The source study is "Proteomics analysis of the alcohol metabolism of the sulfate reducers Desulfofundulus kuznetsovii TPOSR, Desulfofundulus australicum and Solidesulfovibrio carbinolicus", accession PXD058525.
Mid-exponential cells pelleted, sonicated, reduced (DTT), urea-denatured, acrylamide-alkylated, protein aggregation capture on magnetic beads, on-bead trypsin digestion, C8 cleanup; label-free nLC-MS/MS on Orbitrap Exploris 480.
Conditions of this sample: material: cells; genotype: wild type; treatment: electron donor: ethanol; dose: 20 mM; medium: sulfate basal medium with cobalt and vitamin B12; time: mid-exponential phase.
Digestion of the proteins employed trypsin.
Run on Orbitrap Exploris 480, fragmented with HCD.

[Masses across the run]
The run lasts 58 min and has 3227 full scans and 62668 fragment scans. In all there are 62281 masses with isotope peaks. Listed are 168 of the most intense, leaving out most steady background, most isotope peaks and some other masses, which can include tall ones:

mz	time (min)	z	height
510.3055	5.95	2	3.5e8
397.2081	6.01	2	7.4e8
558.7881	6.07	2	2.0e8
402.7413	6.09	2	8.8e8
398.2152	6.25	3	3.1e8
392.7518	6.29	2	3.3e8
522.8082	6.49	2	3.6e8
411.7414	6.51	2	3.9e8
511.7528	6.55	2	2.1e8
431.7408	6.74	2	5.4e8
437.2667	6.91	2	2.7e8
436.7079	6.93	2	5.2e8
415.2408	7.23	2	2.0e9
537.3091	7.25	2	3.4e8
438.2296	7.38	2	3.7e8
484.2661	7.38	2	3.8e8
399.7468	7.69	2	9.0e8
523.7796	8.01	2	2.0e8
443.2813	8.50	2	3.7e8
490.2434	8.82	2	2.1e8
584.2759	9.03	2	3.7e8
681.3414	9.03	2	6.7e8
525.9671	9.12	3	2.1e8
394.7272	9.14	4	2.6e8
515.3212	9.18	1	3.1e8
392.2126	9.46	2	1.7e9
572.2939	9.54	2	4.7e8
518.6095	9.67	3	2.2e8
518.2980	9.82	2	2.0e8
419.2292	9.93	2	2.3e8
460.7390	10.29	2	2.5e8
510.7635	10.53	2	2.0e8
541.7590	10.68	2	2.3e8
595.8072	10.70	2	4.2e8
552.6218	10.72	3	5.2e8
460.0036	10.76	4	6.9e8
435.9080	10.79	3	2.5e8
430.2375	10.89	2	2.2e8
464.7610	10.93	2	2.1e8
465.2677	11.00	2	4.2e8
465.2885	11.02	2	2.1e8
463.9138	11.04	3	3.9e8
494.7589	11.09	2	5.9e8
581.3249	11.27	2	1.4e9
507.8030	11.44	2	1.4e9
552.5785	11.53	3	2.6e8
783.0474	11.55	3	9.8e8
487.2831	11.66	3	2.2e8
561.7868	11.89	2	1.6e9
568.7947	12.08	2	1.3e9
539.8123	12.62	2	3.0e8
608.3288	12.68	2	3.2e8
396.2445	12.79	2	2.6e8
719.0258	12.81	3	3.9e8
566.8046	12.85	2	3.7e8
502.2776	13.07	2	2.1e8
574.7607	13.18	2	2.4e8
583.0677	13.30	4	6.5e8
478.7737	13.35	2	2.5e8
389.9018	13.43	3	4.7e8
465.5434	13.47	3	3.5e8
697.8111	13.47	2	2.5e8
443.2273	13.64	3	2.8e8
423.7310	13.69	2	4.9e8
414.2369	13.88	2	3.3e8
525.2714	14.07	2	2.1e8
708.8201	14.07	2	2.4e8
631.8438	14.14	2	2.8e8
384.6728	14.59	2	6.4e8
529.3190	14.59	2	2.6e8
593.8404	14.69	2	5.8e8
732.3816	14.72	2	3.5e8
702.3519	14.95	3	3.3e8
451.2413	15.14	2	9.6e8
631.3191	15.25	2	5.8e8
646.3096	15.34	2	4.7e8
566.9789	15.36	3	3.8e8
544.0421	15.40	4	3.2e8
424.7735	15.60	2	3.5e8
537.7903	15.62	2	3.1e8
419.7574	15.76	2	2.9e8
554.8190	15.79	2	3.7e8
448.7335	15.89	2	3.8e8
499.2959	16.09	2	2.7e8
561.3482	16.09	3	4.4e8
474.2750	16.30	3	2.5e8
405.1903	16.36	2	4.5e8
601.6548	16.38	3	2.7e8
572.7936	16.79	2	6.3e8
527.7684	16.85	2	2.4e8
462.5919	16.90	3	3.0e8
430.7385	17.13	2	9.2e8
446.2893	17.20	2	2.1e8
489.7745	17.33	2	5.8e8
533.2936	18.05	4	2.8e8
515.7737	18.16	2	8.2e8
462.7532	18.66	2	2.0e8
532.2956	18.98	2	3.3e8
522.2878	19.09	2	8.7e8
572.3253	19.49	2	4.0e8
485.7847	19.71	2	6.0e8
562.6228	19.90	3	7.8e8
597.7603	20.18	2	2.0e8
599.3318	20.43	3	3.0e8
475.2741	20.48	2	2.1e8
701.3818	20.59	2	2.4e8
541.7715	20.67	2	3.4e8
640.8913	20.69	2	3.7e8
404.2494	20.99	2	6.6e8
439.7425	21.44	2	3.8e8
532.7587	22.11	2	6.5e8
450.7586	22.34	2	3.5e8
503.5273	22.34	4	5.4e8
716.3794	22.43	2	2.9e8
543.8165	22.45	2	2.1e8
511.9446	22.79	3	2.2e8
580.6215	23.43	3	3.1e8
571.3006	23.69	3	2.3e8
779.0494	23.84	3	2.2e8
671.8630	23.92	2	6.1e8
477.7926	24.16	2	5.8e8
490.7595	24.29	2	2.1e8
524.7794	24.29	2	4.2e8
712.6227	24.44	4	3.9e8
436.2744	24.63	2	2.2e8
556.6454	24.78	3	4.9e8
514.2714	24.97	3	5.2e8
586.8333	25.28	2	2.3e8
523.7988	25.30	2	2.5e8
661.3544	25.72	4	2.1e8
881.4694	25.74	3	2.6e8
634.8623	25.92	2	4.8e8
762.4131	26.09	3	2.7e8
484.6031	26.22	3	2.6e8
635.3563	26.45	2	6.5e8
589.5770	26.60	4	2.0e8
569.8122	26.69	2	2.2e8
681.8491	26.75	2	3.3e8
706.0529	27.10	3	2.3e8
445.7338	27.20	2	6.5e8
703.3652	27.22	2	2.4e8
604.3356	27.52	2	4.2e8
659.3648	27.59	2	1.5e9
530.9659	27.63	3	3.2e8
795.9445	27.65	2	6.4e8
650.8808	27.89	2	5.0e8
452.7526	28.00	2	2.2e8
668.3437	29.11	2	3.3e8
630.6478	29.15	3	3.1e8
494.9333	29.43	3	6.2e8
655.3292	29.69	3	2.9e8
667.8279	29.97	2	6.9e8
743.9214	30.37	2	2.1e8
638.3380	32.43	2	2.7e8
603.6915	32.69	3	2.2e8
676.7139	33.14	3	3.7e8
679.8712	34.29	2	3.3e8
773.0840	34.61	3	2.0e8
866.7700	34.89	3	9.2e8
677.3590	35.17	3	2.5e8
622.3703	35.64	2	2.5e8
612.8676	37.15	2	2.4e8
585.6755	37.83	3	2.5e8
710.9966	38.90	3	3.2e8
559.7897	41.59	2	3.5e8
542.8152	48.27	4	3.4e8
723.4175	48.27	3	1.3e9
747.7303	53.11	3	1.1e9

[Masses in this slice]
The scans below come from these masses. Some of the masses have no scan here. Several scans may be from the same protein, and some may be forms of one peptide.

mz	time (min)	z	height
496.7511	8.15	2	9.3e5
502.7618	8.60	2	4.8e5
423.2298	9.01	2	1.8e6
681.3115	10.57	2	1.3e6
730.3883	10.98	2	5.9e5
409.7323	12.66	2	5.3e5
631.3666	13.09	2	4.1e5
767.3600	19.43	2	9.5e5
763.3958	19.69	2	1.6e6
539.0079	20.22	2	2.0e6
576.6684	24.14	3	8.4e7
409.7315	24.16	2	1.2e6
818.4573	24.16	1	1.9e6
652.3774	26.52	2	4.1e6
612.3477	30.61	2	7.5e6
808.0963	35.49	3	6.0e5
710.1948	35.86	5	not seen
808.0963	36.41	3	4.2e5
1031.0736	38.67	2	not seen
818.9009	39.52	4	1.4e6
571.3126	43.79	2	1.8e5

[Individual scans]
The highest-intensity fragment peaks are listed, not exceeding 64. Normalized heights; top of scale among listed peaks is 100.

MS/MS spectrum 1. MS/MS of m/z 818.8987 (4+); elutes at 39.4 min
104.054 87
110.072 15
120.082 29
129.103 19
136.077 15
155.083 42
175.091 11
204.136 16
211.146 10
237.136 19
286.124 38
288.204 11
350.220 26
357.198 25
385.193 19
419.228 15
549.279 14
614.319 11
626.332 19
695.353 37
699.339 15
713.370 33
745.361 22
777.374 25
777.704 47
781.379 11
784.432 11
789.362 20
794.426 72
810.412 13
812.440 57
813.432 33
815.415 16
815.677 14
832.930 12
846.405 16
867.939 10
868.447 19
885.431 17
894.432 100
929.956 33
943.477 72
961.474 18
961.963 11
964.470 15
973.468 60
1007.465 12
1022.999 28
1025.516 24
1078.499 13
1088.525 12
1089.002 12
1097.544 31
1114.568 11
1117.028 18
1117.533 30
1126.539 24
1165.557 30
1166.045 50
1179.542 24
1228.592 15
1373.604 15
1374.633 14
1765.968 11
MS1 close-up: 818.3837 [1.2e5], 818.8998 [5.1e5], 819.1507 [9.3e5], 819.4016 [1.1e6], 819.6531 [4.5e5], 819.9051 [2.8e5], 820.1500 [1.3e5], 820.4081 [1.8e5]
Call: VHIFESVMPGMVSAPLGFGHTAFDYYSQGK
Chance of being right: 99%
From: Molybdopterin oxidoreductase (C3Y92_08225, A0A4P6HJE4, Solidesulfovibrio carbinolicus)
Fragment matches:
894.432  y16²⁺
104.054  immonium M
943.477  b8
794.426  b7-H2O
973.468  y18²⁺
812.440  b7
777.704  y22³⁺ 13C
155.083  int PG
286.124  int MPG
695.353  b6-H2O
929.956  y17²⁺
713.370  b6
1097.544  b10
1117.533  y21²⁺ 13C
1165.557  y22²⁺
120.082  immonium F
1022.999  y19²⁺
350.220  b3
777.374  y22³⁺
1179.542  y10
745.361  y6
789.362  y14²⁺
237.136  b2
626.332  b5
129.103  y1-H2O
868.447  b17-H2O²⁺ 13C
385.193  int VMPG
1117.028  y21²⁺
885.431  y16-H2O²⁺
204.136  y2
1228.592  b11
1373.604  y12
964.470  y18-H2O²⁺
419.228  y4
136.077  immonium Y
110.072  immonium H
549.279  b10²⁺
1078.499  y9
1007.465  y8
1088.525  y20²⁺
867.939  b17-H2O²⁺
211.146  int PL

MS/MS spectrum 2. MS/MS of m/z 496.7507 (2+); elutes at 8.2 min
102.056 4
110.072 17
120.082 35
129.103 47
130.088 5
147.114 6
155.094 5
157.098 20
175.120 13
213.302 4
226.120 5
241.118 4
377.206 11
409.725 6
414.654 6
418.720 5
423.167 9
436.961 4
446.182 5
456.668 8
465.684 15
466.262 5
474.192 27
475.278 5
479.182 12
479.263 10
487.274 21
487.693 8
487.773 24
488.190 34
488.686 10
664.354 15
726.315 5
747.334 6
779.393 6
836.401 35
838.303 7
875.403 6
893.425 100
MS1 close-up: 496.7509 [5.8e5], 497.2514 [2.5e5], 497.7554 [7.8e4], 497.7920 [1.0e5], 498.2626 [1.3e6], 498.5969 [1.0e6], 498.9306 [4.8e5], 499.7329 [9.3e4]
Call: VGGDSSLTEK
Chance of being right: 99%
From: 6-phosphofructokinase (C3Y92_04620, A0A4P6HJD3, Solidesulfovibrio carbinolicus)
Fragment matches:
893.425  y9
129.103  a2
836.401  y8
157.098  b2
664.354  y6
377.206  y3
875.403  y9-H2O
147.114  y1
130.088  y1-NH3
102.056  immonium E

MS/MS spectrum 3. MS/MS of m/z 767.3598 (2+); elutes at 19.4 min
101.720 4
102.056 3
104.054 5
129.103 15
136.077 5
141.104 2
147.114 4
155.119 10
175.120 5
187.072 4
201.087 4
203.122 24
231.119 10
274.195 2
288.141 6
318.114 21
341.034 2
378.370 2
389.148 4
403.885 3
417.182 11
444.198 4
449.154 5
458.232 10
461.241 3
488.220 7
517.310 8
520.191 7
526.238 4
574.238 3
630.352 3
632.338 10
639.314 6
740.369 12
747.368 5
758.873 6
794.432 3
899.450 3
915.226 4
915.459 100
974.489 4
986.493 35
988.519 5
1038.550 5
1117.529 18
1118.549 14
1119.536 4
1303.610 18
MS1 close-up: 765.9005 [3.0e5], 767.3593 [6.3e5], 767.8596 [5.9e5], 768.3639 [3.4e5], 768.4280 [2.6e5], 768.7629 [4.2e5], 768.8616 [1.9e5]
Call: VMGEMAPADDATAVR
Chance of being right: 99%
From: BAX inhibitor (BI)-1/YccA family protein (C3Y92_19300, A0A4P6HUT6, Solidesulfovibrio carbinolicus)
Fragment matches:
915.459  y9
986.493  y10
203.122  a2
318.114  int MGE
1117.529  y11
1303.610  y13
417.182  b4
458.232  y9²⁺
231.119  b2
632.338  y6
517.310  y5
288.141  b3
104.054  immonium M
449.154  int MGEM
747.368  y7
175.120  y1
187.072  int GE
389.148  int GEMA
102.056  immonium E

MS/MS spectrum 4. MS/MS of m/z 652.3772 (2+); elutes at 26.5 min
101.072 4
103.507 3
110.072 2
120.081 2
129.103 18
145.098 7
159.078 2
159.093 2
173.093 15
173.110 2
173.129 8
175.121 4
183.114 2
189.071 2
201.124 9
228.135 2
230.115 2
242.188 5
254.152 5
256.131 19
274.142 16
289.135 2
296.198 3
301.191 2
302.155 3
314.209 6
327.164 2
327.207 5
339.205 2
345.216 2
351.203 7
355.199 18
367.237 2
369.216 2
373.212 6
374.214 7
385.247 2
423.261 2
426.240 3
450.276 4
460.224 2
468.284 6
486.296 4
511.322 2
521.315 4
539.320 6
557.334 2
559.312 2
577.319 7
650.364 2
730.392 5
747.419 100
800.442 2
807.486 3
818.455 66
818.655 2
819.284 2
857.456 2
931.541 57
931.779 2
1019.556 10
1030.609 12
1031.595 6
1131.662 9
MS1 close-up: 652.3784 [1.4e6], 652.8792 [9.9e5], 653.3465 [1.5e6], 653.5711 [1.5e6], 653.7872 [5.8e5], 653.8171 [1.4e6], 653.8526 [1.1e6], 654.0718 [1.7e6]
Call: TATVLAPYAQLR
Chance of being right: 99%
From: Molybdopterin oxidoreductase (C3Y92_08225, A0A4P6HJE4, Solidesulfovibrio carbinolicus)
Fragment matches:
747.419  y6
818.455  y7
931.541  y8
256.131  b3-H2O
355.199  b4-H2O
274.142  b3
173.093  b2
1030.609  y9
1131.662  y10
201.124  int TV
173.129  int TV-CO
374.214  y6²⁺
145.098  a2
468.284  b5-H2O
373.212  b4
314.209  int TVL
539.320  b6-H2O
730.392  y6-NH3
175.121  y1
101.072  immonium Q
486.296  b5
296.198  int TVL-H2O
345.216  a4
650.364  y5
183.114  int TV-H2O
460.224  int PYAQ
385.247  int ATVL
557.334  b6

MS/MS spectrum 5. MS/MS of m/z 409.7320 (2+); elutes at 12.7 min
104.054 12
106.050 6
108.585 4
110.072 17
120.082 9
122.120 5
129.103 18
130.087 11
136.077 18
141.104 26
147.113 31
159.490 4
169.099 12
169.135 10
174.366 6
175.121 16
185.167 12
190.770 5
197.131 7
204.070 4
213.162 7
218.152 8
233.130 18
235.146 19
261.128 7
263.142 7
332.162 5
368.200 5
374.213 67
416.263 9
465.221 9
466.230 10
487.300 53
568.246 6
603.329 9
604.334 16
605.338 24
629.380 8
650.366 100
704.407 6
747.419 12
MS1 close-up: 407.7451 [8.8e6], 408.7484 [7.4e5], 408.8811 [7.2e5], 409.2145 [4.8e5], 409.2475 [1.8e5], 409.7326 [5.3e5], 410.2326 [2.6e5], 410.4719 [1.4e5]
Against scan 4, this peptide measures about 485.29 Da lighter. The peaks in common include scan 4's y1, y5, y6 and y6²⁺.
Call: APYAQLR
Chance of being right: 98%
From: Molybdopterin oxidoreductase (C3Y92_08225, A0A4P6HJE4, Solidesulfovibrio carbinolicus)
Fragment matches:
650.366  y5
374.213  y6²⁺
487.300  y4
141.104  a2
136.077  immonium Y
175.121  y1
169.099  b2
747.419  y6
416.263  y3
332.162  b3

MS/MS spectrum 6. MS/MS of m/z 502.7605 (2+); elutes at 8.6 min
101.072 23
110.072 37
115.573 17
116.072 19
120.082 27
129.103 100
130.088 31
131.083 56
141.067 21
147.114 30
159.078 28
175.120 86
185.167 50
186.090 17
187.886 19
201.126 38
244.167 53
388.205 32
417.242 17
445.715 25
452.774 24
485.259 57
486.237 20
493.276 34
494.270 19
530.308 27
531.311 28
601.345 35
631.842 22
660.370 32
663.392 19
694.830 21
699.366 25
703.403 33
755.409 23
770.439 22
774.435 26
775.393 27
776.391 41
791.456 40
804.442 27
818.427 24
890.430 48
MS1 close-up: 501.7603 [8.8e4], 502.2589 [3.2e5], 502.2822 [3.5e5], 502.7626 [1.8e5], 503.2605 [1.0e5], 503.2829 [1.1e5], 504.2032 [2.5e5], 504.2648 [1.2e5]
Call: no peptide assigned

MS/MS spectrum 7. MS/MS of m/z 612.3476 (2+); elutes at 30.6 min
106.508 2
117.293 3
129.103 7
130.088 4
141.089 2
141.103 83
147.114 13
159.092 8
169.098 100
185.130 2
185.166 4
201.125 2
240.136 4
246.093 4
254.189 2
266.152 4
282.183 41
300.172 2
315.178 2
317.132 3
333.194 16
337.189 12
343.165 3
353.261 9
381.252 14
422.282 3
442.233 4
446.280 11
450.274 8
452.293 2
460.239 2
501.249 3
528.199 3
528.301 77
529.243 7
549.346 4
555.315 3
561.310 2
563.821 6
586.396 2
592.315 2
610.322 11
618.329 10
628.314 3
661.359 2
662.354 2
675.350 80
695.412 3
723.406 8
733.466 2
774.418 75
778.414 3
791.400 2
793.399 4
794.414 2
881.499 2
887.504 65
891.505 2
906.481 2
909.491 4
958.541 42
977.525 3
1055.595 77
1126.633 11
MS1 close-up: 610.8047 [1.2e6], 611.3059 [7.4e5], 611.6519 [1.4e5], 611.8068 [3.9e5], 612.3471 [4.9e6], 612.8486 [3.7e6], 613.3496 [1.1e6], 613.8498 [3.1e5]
Call: PAPALVGGDLWK
Chance of being right: 99%
From: Molybdopterin oxidoreductase (C3Y92_08225, A0A4P6HJE4, Solidesulfovibrio carbinolicus)
Fragment matches:
169.098  b2
141.103  a2
675.350  y6
528.301  y10²⁺
1055.595  y10
774.418  y7
887.504  y8
958.541  y9
282.183  int PAL
333.194  y2
381.252  int PALV
147.114  y1
337.189  b4
1126.633  y11
446.280  y3
618.329  y5
450.274  b5
159.092  immonium W
129.103  y1-H2O
563.821  y11²⁺
549.346  b6
266.152  b3
130.088  y1-NH3
240.136  int APA
422.282  a5
343.165  int GGDL
778.414  b9
185.130  int AL
891.505  b10
561.310  y4
300.172  int LW

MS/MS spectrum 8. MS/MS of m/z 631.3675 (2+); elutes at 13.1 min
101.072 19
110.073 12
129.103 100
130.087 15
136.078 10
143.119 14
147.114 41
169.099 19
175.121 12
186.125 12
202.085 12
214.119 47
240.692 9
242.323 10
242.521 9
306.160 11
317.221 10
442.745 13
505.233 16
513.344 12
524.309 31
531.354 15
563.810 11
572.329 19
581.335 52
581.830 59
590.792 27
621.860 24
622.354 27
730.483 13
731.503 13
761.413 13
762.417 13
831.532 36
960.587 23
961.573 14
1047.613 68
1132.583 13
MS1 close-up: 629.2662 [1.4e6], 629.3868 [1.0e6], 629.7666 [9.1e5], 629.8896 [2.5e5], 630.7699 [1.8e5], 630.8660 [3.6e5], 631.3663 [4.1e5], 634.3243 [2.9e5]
Call: VNSETAKTLGLK with an M+1 precursor
Chance of being right: 99%
From: Molybdopterin oxidoreductase (C3Y92_08225, A0A4P6HJE4, Solidesulfovibrio carbinolicus)
Fragment matches:
129.103  y1-H2O
1047.613  y10
581.335  y11²⁺
214.119  b2
147.114  y1
831.532  y8
524.309  y10²⁺
622.354  precursor-NH3²⁺
621.860  precursor-H2O²⁺
960.587  y9
572.329  y11-H2O²⁺
130.087  y1-NH3
531.354  y5
730.483  y7
513.344  y5-H2O
186.125  a2
202.085  int NS
317.221  y3

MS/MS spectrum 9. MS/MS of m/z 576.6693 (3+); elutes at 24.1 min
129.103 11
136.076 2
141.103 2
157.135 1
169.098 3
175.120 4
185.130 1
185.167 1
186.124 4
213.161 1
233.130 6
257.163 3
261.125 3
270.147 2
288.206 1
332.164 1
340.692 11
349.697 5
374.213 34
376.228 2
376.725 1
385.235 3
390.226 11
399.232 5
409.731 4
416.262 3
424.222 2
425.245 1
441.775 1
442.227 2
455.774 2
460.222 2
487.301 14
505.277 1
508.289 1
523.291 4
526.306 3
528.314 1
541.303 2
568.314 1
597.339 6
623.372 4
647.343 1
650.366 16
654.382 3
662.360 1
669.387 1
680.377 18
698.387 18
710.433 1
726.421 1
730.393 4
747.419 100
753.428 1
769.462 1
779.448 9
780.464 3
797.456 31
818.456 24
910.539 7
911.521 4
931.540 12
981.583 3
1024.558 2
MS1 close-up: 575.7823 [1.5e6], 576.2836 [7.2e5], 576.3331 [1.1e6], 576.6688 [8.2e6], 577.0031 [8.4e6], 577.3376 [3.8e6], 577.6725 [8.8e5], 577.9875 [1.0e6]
Relative to scan 4, this peptide measures about 424.25 Da heavier. Recurring here: that scan's y1, y5, y6, y6²⁺, y7 and y8. Shifted by that mass: that scan's b2 to 597.339 (b7 here), b3 to 698.387 (b8 here), b4 to 797.456 (b9 here), b5 to 910.539 (b10 here), b6 to 981.583 (b11 here).
Call: AGKPATATVLAPYAQLR
Chance of being right: 99%
From: Molybdopterin oxidoreductase (C3Y92_08225, A0A4P6HJE4, Solidesulfovibrio carbinolicus)
Fragment matches:
747.419  y6
374.213  y6²⁺
797.456  b9
818.456  y7
698.387  b8
680.377  b8-H2O
650.366  y5
487.301  y4
931.540  y8
340.692  b8-H2O²⁺
390.226  b9-H2O²⁺
779.448  b9-H2O
910.539  b10
233.130  int PY-CO
597.339  b7
399.232  b9²⁺
349.697  b8²⁺
175.120  y1
409.731  y7²⁺
730.393  y6-NH3
186.124  int GK
261.125  int PY
526.306  b6
169.098  b4-NH3²⁺
257.163  b3
416.262  y3
981.583  b11
541.303  int PATATV
460.222  int PYAQ
136.076  immonium Y
455.774  b10²⁺
270.147  int PAT
213.161  int VL
332.164  int APY
157.135  int LA-CO
185.167  int VL-CO
185.130  int LA
769.462  a9
288.206  y2
508.289  b6-H2O

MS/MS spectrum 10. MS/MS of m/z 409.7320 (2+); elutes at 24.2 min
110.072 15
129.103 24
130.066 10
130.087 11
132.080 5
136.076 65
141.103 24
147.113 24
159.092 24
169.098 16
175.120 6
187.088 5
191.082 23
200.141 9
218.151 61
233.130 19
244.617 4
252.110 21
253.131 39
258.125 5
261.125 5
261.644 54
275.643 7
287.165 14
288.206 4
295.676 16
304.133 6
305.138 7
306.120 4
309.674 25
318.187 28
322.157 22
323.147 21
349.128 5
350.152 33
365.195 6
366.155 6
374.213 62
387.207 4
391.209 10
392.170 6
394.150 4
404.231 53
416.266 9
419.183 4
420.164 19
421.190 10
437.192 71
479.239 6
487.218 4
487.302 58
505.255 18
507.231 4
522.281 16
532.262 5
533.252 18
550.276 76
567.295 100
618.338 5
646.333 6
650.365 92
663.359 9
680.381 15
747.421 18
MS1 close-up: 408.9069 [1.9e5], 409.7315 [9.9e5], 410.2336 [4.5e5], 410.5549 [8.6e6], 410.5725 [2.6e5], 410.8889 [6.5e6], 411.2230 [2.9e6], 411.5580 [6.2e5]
The same precursor as scan 5, but 11 min later. Recurring here: that scan's b2, y1, y3, y4, y5, y6 and y6²⁺.
Call: APYAQLR
Chance of being right: 99%
From: Molybdopterin oxidoreductase (C3Y92_08225, A0A4P6HJE4, Solidesulfovibrio carbinolicus)
Fragment matches:
650.365  y5
136.076  immonium Y
374.213  y6²⁺
487.302  y4
141.103  a2
747.421  y6
169.098  b2
416.266  y3
175.120  y1
288.206  y2

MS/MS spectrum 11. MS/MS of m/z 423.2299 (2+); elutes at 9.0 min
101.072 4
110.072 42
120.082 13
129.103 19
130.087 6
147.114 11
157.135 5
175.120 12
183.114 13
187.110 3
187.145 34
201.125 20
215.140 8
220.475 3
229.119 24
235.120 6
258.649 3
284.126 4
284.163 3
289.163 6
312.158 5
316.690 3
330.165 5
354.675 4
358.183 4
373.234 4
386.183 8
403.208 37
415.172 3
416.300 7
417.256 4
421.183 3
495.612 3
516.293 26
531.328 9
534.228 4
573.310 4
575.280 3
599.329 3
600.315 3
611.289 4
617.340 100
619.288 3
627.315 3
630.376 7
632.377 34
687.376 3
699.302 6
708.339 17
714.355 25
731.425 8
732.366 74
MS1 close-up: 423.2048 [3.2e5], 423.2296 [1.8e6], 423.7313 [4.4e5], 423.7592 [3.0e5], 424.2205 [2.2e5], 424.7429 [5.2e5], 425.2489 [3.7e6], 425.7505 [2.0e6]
Call: LDTLNNR
Chance of being right: 99%
From: 6-phosphofructokinase (C3Y92_04620, A0A4P6HJD3, Solidesulfovibrio carbinolicus)
Fragment matches:
617.340  y5
732.366  y6
403.208  y3
187.145  int TL-CO
516.293  y4
714.355  y6-H2O
229.119  b2
201.125  a2
175.120  y1
215.140  int TL
386.183  y3-NH3
289.163  y2
312.158  b3-H2O
330.165  b3
599.329  y5-H2O
600.315  y5-NH3
258.649  y4²⁺

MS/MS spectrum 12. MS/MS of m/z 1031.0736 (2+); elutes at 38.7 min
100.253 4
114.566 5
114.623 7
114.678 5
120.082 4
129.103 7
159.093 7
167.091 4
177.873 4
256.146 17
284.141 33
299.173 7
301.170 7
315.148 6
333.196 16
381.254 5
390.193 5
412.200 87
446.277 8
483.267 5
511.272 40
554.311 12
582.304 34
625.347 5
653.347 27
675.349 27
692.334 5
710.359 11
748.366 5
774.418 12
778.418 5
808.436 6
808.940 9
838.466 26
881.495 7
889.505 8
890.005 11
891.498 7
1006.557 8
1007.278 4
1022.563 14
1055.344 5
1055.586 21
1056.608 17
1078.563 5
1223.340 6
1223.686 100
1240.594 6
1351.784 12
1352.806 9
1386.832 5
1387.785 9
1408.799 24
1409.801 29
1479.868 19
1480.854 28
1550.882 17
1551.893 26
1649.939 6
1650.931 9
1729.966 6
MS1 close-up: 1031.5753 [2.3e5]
Relative to scan 7, the neutral mass is about 837.45 Da heavier. Shared peaks include that scan's y2, y3, y6, y7 and y10. Moved by the same mass: that scan's b2 to 1006.557 (b10 here).
Call: PWQVAAGKPAPALVGGDLWK
Chance of being right: 99%
From: Molybdopterin oxidoreductase (C3Y92_08225, A0A4P6HJE4, Solidesulfovibrio carbinolicus)
Fragment matches:
1223.686  y12
412.200  b3
511.272  b4
582.304  b5
284.141  b2
1409.801  y14 13C
675.349  y6
653.347  b6
1551.893  y16 13C
838.466  b8
1408.799  y14
1055.586  y10
1550.882  y16
256.146  a2
333.196  y2
1022.563  precursor-NH3²⁺
554.311  a5
774.418  y7
1351.784  y13
890.005  y18²⁺ 13C
710.359  b7
808.940  b17²⁺ 13C
1650.931  y17 13C
889.505  y18²⁺
1006.557  b10
446.277  y3
129.103  y1-H2O
159.093  immonium W
299.173  int QVA
808.436  b17²⁺
315.148  int WQ
1649.939  y17
625.347  a6
381.254  int PALV

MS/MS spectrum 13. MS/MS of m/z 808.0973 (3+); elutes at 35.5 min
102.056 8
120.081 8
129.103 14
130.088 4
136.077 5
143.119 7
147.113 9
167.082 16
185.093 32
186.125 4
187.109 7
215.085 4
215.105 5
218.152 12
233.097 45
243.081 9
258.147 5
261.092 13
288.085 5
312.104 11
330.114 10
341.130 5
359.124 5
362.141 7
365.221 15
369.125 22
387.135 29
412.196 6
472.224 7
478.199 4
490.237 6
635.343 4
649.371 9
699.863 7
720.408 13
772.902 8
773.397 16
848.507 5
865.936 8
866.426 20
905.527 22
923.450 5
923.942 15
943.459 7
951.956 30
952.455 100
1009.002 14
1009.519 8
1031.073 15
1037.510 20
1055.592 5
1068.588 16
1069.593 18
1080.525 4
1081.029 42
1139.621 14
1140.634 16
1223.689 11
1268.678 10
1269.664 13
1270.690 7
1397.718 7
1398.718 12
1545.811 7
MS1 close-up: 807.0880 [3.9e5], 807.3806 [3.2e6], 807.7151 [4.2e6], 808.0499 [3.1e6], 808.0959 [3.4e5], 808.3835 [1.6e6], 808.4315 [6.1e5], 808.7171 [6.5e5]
Call: DVM(+15.99)PWQVAAGKPAPALVGGDLWK
Chance of being right: 60%
Alternative assignments: something unlisted (40%)
From: Molybdopterin oxidoreductase (C3Y92_08225, A0A4P6HJE4, Solidesulfovibrio carbinolicus), if the peptide is right
Fragment matches:
1031.073  y20²⁺
129.103  y1-H2O
1223.689  y12
147.113  y1
362.141  b3
187.109  a2
1055.592  y10
215.105  b2
130.088  y1-NH3
Probably mixed in: EMSGLGDDAFEEAYGKAGNIFAK, charge 3, m/z 807.38; its peaks: y2 218.152, b2 261.092, y3 365.221, y6 649.371, y7 720.408, y8 848.507, y9 905.527, y10 1068.588, y11 1139.621, y12 1268.678, y13 1397.718

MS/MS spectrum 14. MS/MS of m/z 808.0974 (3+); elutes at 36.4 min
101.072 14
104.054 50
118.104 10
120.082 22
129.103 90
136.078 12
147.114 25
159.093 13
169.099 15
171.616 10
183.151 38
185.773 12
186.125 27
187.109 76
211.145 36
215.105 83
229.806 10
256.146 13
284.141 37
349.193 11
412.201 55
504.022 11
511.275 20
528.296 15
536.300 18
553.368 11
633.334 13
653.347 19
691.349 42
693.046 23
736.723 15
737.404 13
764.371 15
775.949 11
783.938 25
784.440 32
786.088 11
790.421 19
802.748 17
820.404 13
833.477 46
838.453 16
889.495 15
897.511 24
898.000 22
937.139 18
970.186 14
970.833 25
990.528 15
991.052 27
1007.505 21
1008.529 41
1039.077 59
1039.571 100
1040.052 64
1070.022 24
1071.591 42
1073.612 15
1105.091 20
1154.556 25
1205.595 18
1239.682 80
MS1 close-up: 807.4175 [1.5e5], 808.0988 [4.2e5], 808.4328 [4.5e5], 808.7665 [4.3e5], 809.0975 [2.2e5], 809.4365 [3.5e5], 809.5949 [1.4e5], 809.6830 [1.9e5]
Call: DVMPWQVAAGKPAPALVGGDLW(+15.99)K
Chance of being right: 90%
From: Molybdopterin oxidoreductase (C3Y92_08225, A0A4P6HJE4, Solidesulfovibrio carbinolicus)
Fragment matches:
1039.571  y20²⁺ 13C
129.103  y1-H2O
215.105  b2
1239.682  y12
187.109  a2
1039.077  y20²⁺
412.201  int PWQ
104.054  immonium M
833.477  y17²⁺
1071.591  y10
691.349  y6
784.440  y16²⁺ 13C
147.114  y1
783.938  y16²⁺
897.511  y18²⁺
511.275  int PWQV
653.347  int PWQVAA
790.421  y7
536.300  y10²⁺
101.072  immonium Q
159.093  immonium W
349.193  y2

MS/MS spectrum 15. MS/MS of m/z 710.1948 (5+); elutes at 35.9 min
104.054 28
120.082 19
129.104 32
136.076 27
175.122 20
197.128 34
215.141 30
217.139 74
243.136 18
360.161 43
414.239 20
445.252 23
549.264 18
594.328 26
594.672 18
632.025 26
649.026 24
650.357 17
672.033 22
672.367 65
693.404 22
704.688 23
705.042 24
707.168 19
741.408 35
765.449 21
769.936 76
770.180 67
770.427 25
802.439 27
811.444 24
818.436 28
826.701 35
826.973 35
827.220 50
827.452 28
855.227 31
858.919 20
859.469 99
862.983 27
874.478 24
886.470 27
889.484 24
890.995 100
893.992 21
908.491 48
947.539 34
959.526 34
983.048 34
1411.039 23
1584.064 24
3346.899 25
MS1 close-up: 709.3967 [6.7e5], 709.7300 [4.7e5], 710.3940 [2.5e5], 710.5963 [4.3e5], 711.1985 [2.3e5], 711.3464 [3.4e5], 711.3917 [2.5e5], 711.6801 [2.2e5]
Call: unassigned

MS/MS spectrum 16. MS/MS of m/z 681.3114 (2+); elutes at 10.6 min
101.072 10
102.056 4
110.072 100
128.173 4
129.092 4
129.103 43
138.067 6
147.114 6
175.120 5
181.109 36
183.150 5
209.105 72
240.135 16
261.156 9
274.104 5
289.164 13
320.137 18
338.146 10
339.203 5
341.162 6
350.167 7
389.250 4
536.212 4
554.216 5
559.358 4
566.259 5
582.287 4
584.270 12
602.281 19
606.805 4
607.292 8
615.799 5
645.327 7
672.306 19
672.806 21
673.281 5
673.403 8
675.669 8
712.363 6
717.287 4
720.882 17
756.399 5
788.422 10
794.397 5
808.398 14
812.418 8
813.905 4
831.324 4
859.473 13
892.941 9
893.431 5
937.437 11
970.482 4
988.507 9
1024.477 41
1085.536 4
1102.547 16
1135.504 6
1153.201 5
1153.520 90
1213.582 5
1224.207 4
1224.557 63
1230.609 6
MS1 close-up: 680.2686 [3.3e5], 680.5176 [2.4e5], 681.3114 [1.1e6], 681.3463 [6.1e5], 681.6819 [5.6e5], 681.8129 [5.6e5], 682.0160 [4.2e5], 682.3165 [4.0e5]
Call: HAESEYNLENR
Chance of being right: 99%
From: 6-phosphofructokinase (C3Y92_04620, A0A4P6HJD3, Solidesulfovibrio carbinolicus)
Fragment matches:
110.072  immonium H
1153.520  y9
209.105  b2
1224.557  y10
1024.477  y8
181.109  a2
672.806  precursor-NH3²⁺
672.306  precursor-H2O²⁺
320.137  b3-H2O
808.398  y6
289.164  y2
937.437  y7
338.146  b3
645.327  y5
1135.504  y9-H2O
175.120  y1
554.216  b5
536.212  b5-H2O
831.324  b7
102.056  immonium E
717.287  b6
Probably mixed in: EKGTDAPIQNEADNGLKNK, charge 3, m/z 681.35; its peaks: y1 147.114, y2 261.156, y3 389.250, y5 559.358, b6 602.281, y6 673.403, b8 812.418, y8 859.473, y9 988.507, y10 1102.547, y11 1230.609

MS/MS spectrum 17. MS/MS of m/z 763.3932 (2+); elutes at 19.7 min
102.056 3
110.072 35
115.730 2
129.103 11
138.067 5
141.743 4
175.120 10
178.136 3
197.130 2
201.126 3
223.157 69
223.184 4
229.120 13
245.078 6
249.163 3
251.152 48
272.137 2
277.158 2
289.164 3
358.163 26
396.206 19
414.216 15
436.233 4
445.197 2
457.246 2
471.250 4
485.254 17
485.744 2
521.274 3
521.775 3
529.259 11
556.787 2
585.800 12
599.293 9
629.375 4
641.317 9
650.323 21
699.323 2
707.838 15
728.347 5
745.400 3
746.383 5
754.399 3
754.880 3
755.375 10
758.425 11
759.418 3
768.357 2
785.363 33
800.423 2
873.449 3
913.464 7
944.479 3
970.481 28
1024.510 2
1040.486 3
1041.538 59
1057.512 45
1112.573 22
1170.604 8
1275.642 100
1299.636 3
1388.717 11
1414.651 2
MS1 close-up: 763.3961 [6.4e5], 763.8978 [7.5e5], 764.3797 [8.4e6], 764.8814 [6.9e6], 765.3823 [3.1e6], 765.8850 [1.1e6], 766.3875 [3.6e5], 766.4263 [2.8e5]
Call: HIYAPADEAGNLVR
Chance of being right: 99%
From: 6-phosphofructokinase (C3Y92_04620, A0A4P6HJD3, Solidesulfovibrio carbinolicus)
Fragment matches:
1275.642  y12
223.157  a2
1041.538  y10
251.152  b2
110.072  immonium H
1112.573  y11
396.206  b3-H2O
485.254  b4
414.216  b3
758.425  y7
1388.717  y13
175.120  y1
245.078  int DE
629.375  y6
944.479  y9
754.399  precursor-H2O²⁺
873.449  y8
754.880  precursor-NH3²⁺
102.056  immonium E
249.163  int IY-CO
521.274  y10²⁺
556.787  y11²⁺
1024.510  y10-NH3
277.158  int IY
Probably mixed in: LDELSGKGEYFNR, charge 2, m/z 764.38; its peaks: b2 229.120, y2 289.164, b3 358.163, y3 436.233, b4 471.250, y4 599.293, y6 785.363, b8 800.423, y7 913.464, y8 970.481, y9 1057.512, y10 1170.604, y11 1299.636

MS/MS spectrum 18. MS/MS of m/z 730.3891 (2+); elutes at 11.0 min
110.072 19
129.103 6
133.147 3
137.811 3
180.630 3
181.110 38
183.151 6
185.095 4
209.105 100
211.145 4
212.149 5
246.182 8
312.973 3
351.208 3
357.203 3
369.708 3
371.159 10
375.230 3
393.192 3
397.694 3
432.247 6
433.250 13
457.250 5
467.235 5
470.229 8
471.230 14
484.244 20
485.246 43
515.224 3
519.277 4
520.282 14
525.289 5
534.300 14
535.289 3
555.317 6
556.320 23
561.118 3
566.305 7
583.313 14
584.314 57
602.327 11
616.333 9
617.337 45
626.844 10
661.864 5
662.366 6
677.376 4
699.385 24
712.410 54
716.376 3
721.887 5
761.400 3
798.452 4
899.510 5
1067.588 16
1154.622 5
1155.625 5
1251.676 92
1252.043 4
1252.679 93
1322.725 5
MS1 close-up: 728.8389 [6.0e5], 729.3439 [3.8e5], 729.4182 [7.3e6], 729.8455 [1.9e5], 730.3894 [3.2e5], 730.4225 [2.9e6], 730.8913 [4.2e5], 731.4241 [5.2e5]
Call: HAPSPATVPVEQAR
Chance of being right: 99%
From: Uncharacterized protein (C3Y92_11780, A0A4P6HQB6, Solidesulfovibrio carbinolicus)
Fragment matches:
209.105  b2
1252.679  y12 13C
1251.676  y12
584.314  y5-H2O
617.337  y12-H2O²⁺
485.246  y4-H2O
181.110  a2
699.385  y6
110.072  immonium H
1067.588  y10
534.300  y10²⁺
602.327  y5
662.366  y13²⁺ 13C
1322.725  y13
899.510  y8
721.887  precursor-NH3²⁺
1155.625  y11 13C
525.289  y10-H2O²⁺
1154.622  y11
661.864  y13²⁺
798.452  y7
185.095  int PS
393.192  b4
761.400  b8

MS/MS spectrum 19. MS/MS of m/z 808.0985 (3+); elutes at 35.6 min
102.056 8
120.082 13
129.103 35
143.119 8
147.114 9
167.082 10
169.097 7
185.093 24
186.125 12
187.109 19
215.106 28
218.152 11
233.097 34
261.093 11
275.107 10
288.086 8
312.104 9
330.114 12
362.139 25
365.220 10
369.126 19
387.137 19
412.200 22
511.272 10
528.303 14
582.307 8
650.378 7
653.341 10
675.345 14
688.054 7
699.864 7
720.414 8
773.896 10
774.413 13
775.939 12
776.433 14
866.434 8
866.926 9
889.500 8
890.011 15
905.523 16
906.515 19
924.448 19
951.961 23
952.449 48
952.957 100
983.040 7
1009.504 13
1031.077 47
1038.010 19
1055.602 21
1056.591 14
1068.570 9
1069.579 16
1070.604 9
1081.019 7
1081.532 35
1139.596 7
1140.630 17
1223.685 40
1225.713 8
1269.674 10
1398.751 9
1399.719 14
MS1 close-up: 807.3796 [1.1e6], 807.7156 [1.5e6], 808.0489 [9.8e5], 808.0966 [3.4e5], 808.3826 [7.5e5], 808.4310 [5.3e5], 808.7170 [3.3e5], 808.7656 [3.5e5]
Compared with scan 12, the neutral mass is about 361.14 Da heavier. Recurring here: that scan's y6, y7, y10, y12 and y18²⁺.
Call: DVM(+15.99)PWQVAAGKPAPALVGGDLWK
Chance of being right: 90%
From: Molybdopterin oxidoreductase (C3Y92_08225, A0A4P6HJE4, Solidesulfovibrio carbinolicus)
Fragment matches:
1031.077  y20²⁺
1223.685  y12
129.103  y1-H2O
215.106  b2
362.139  b3
412.200  int PWQ
1055.602  y10
187.109  a2
528.303  y10²⁺
675.345  y6
774.413  y7
775.939  y16²⁺
511.272  int PWQV
653.341  int PWQVAA
147.114  y1
889.500  y18²⁺
582.307  int PWQVA

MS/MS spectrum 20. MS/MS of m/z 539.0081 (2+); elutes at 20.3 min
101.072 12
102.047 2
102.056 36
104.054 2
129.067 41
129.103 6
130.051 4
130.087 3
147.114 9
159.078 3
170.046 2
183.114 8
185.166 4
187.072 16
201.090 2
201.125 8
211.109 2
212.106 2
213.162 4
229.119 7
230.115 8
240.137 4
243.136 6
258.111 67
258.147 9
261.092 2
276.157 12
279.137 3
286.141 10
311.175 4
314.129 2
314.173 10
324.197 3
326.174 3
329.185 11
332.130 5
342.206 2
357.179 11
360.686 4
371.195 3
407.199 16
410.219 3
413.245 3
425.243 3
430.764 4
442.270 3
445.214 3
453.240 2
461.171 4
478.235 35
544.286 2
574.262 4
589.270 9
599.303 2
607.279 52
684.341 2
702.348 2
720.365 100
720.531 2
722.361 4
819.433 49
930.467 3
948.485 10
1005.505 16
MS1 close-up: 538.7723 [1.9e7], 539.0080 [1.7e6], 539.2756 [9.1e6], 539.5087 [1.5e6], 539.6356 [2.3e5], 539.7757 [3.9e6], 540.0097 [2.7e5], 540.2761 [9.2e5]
Call: unassigned
Seems to contain ions of: AGEVLEAMEK, charge 2, m/z 538.77; its peaks: b2 129.067, y1 147.114, b3 258.111, y2 276.157, b4 357.179, y3 407.199, y4 478.235, b6 599.303, y5 607.279, y6 720.365, y7 819.433

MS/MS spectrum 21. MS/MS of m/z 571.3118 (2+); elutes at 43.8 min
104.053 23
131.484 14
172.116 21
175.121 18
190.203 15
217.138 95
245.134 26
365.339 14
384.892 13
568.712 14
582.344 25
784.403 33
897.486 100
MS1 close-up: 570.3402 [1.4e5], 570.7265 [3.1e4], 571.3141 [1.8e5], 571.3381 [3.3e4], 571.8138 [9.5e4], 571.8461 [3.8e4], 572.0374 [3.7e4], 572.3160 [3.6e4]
Call: MILSDFLFR
Chance of being right: 99%
From: 6-phosphofructokinase (C3Y92_04620, A0A4P6HJD3, Solidesulfovibrio carbinolicus)
Fragment matches:
897.486  y7
217.138  a2
784.403  y6
245.134  b2
582.344  y4
104.053  immonium M
175.121  y1

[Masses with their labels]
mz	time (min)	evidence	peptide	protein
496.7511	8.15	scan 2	VGGDSSLTEK	6-phosphofructokinase (A0A4P6HJD3)
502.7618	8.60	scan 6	unlabelled	-
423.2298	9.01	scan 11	LDTLNNR	6-phosphofructokinase (A0A4P6HJD3)
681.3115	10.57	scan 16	HAESEYNLENR	6-phosphofructokinase (A0A4P6HJD3)
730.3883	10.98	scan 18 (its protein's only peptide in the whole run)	HAPSPATVPVEQAR	Uncharacterized protein (A0A4P6HQB6) (rests on one peptide)
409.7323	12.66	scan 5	APYAQLR	Molybdopterin oxidoreductase (A0A4P6HJE4)
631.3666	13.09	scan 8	VNSETAKTLGLK with an M+1 precursor	Molybdopterin oxidoreductase (A0A4P6HJE4)
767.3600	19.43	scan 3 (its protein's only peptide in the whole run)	VMGEMAPADDATAVR	BAX inhibitor (BI)-1/YccA family protein (A0A4P6HUT6) (rests on one peptide)
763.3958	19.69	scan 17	HIYAPADEAGNLVR	6-phosphofructokinase (A0A4P6HJD3)
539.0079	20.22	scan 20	unlabelled	-
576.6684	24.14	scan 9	AGKPATATVLAPYAQLR	Molybdopterin oxidoreductase (A0A4P6HJE4)
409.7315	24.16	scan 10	APYAQLR	Molybdopterin oxidoreductase (A0A4P6HJE4)
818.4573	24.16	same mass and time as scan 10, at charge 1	APYAQLR	Molybdopterin oxidoreductase (A0A4P6HJE4)
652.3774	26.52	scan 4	TATVLAPYAQLR	Molybdopterin oxidoreductase (A0A4P6HJE4)
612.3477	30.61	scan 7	PAPALVGGDLWK	Molybdopterin oxidoreductase (A0A4P6HJE4)
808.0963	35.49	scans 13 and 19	DVM(+15.99)PWQVAAGKPAPALVGGDLWK	Molybdopterin oxidoreductase (A0A4P6HJE4)
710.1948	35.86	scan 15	unlabelled	-
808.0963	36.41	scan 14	DVMPWQVAAGKPAPALVGGDLW(+15.99)K	Molybdopterin oxidoreductase (A0A4P6HJE4)
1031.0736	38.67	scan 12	PWQVAAGKPAPALVGGDLWK	Molybdopterin oxidoreductase (A0A4P6HJE4)
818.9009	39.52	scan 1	VHIFESVMPGMVSAPLGFGHTAFDYYSQGK	Molybdopterin oxidoreductase (A0A4P6HJE4)
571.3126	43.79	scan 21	MILSDFLFR	6-phosphofructokinase (A0A4P6HJD3)

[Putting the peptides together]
- Scans 1, 4, 5, 7, 8, 9, 10, 12, 14 and 19: 8 peptides of Molybdopterin oxidoreductase (C3Y92_08225, A0A4P6HJE4, Solidesulfovibrio carbinolicus). These scans cover residues 529-551, 583-599, 629-640 and 658-687 of its 716 residues. Scan 13 may belong here too.
- Scans 2, 11, 16, 17 and 21: 5 peptides of 6-phosphofructokinase (C3Y92_04620, A0A4P6HJD3, Solidesulfovibrio carbinolicus). These scans cover residues 164-184, 217-237 and 365-373 of its 405 residues.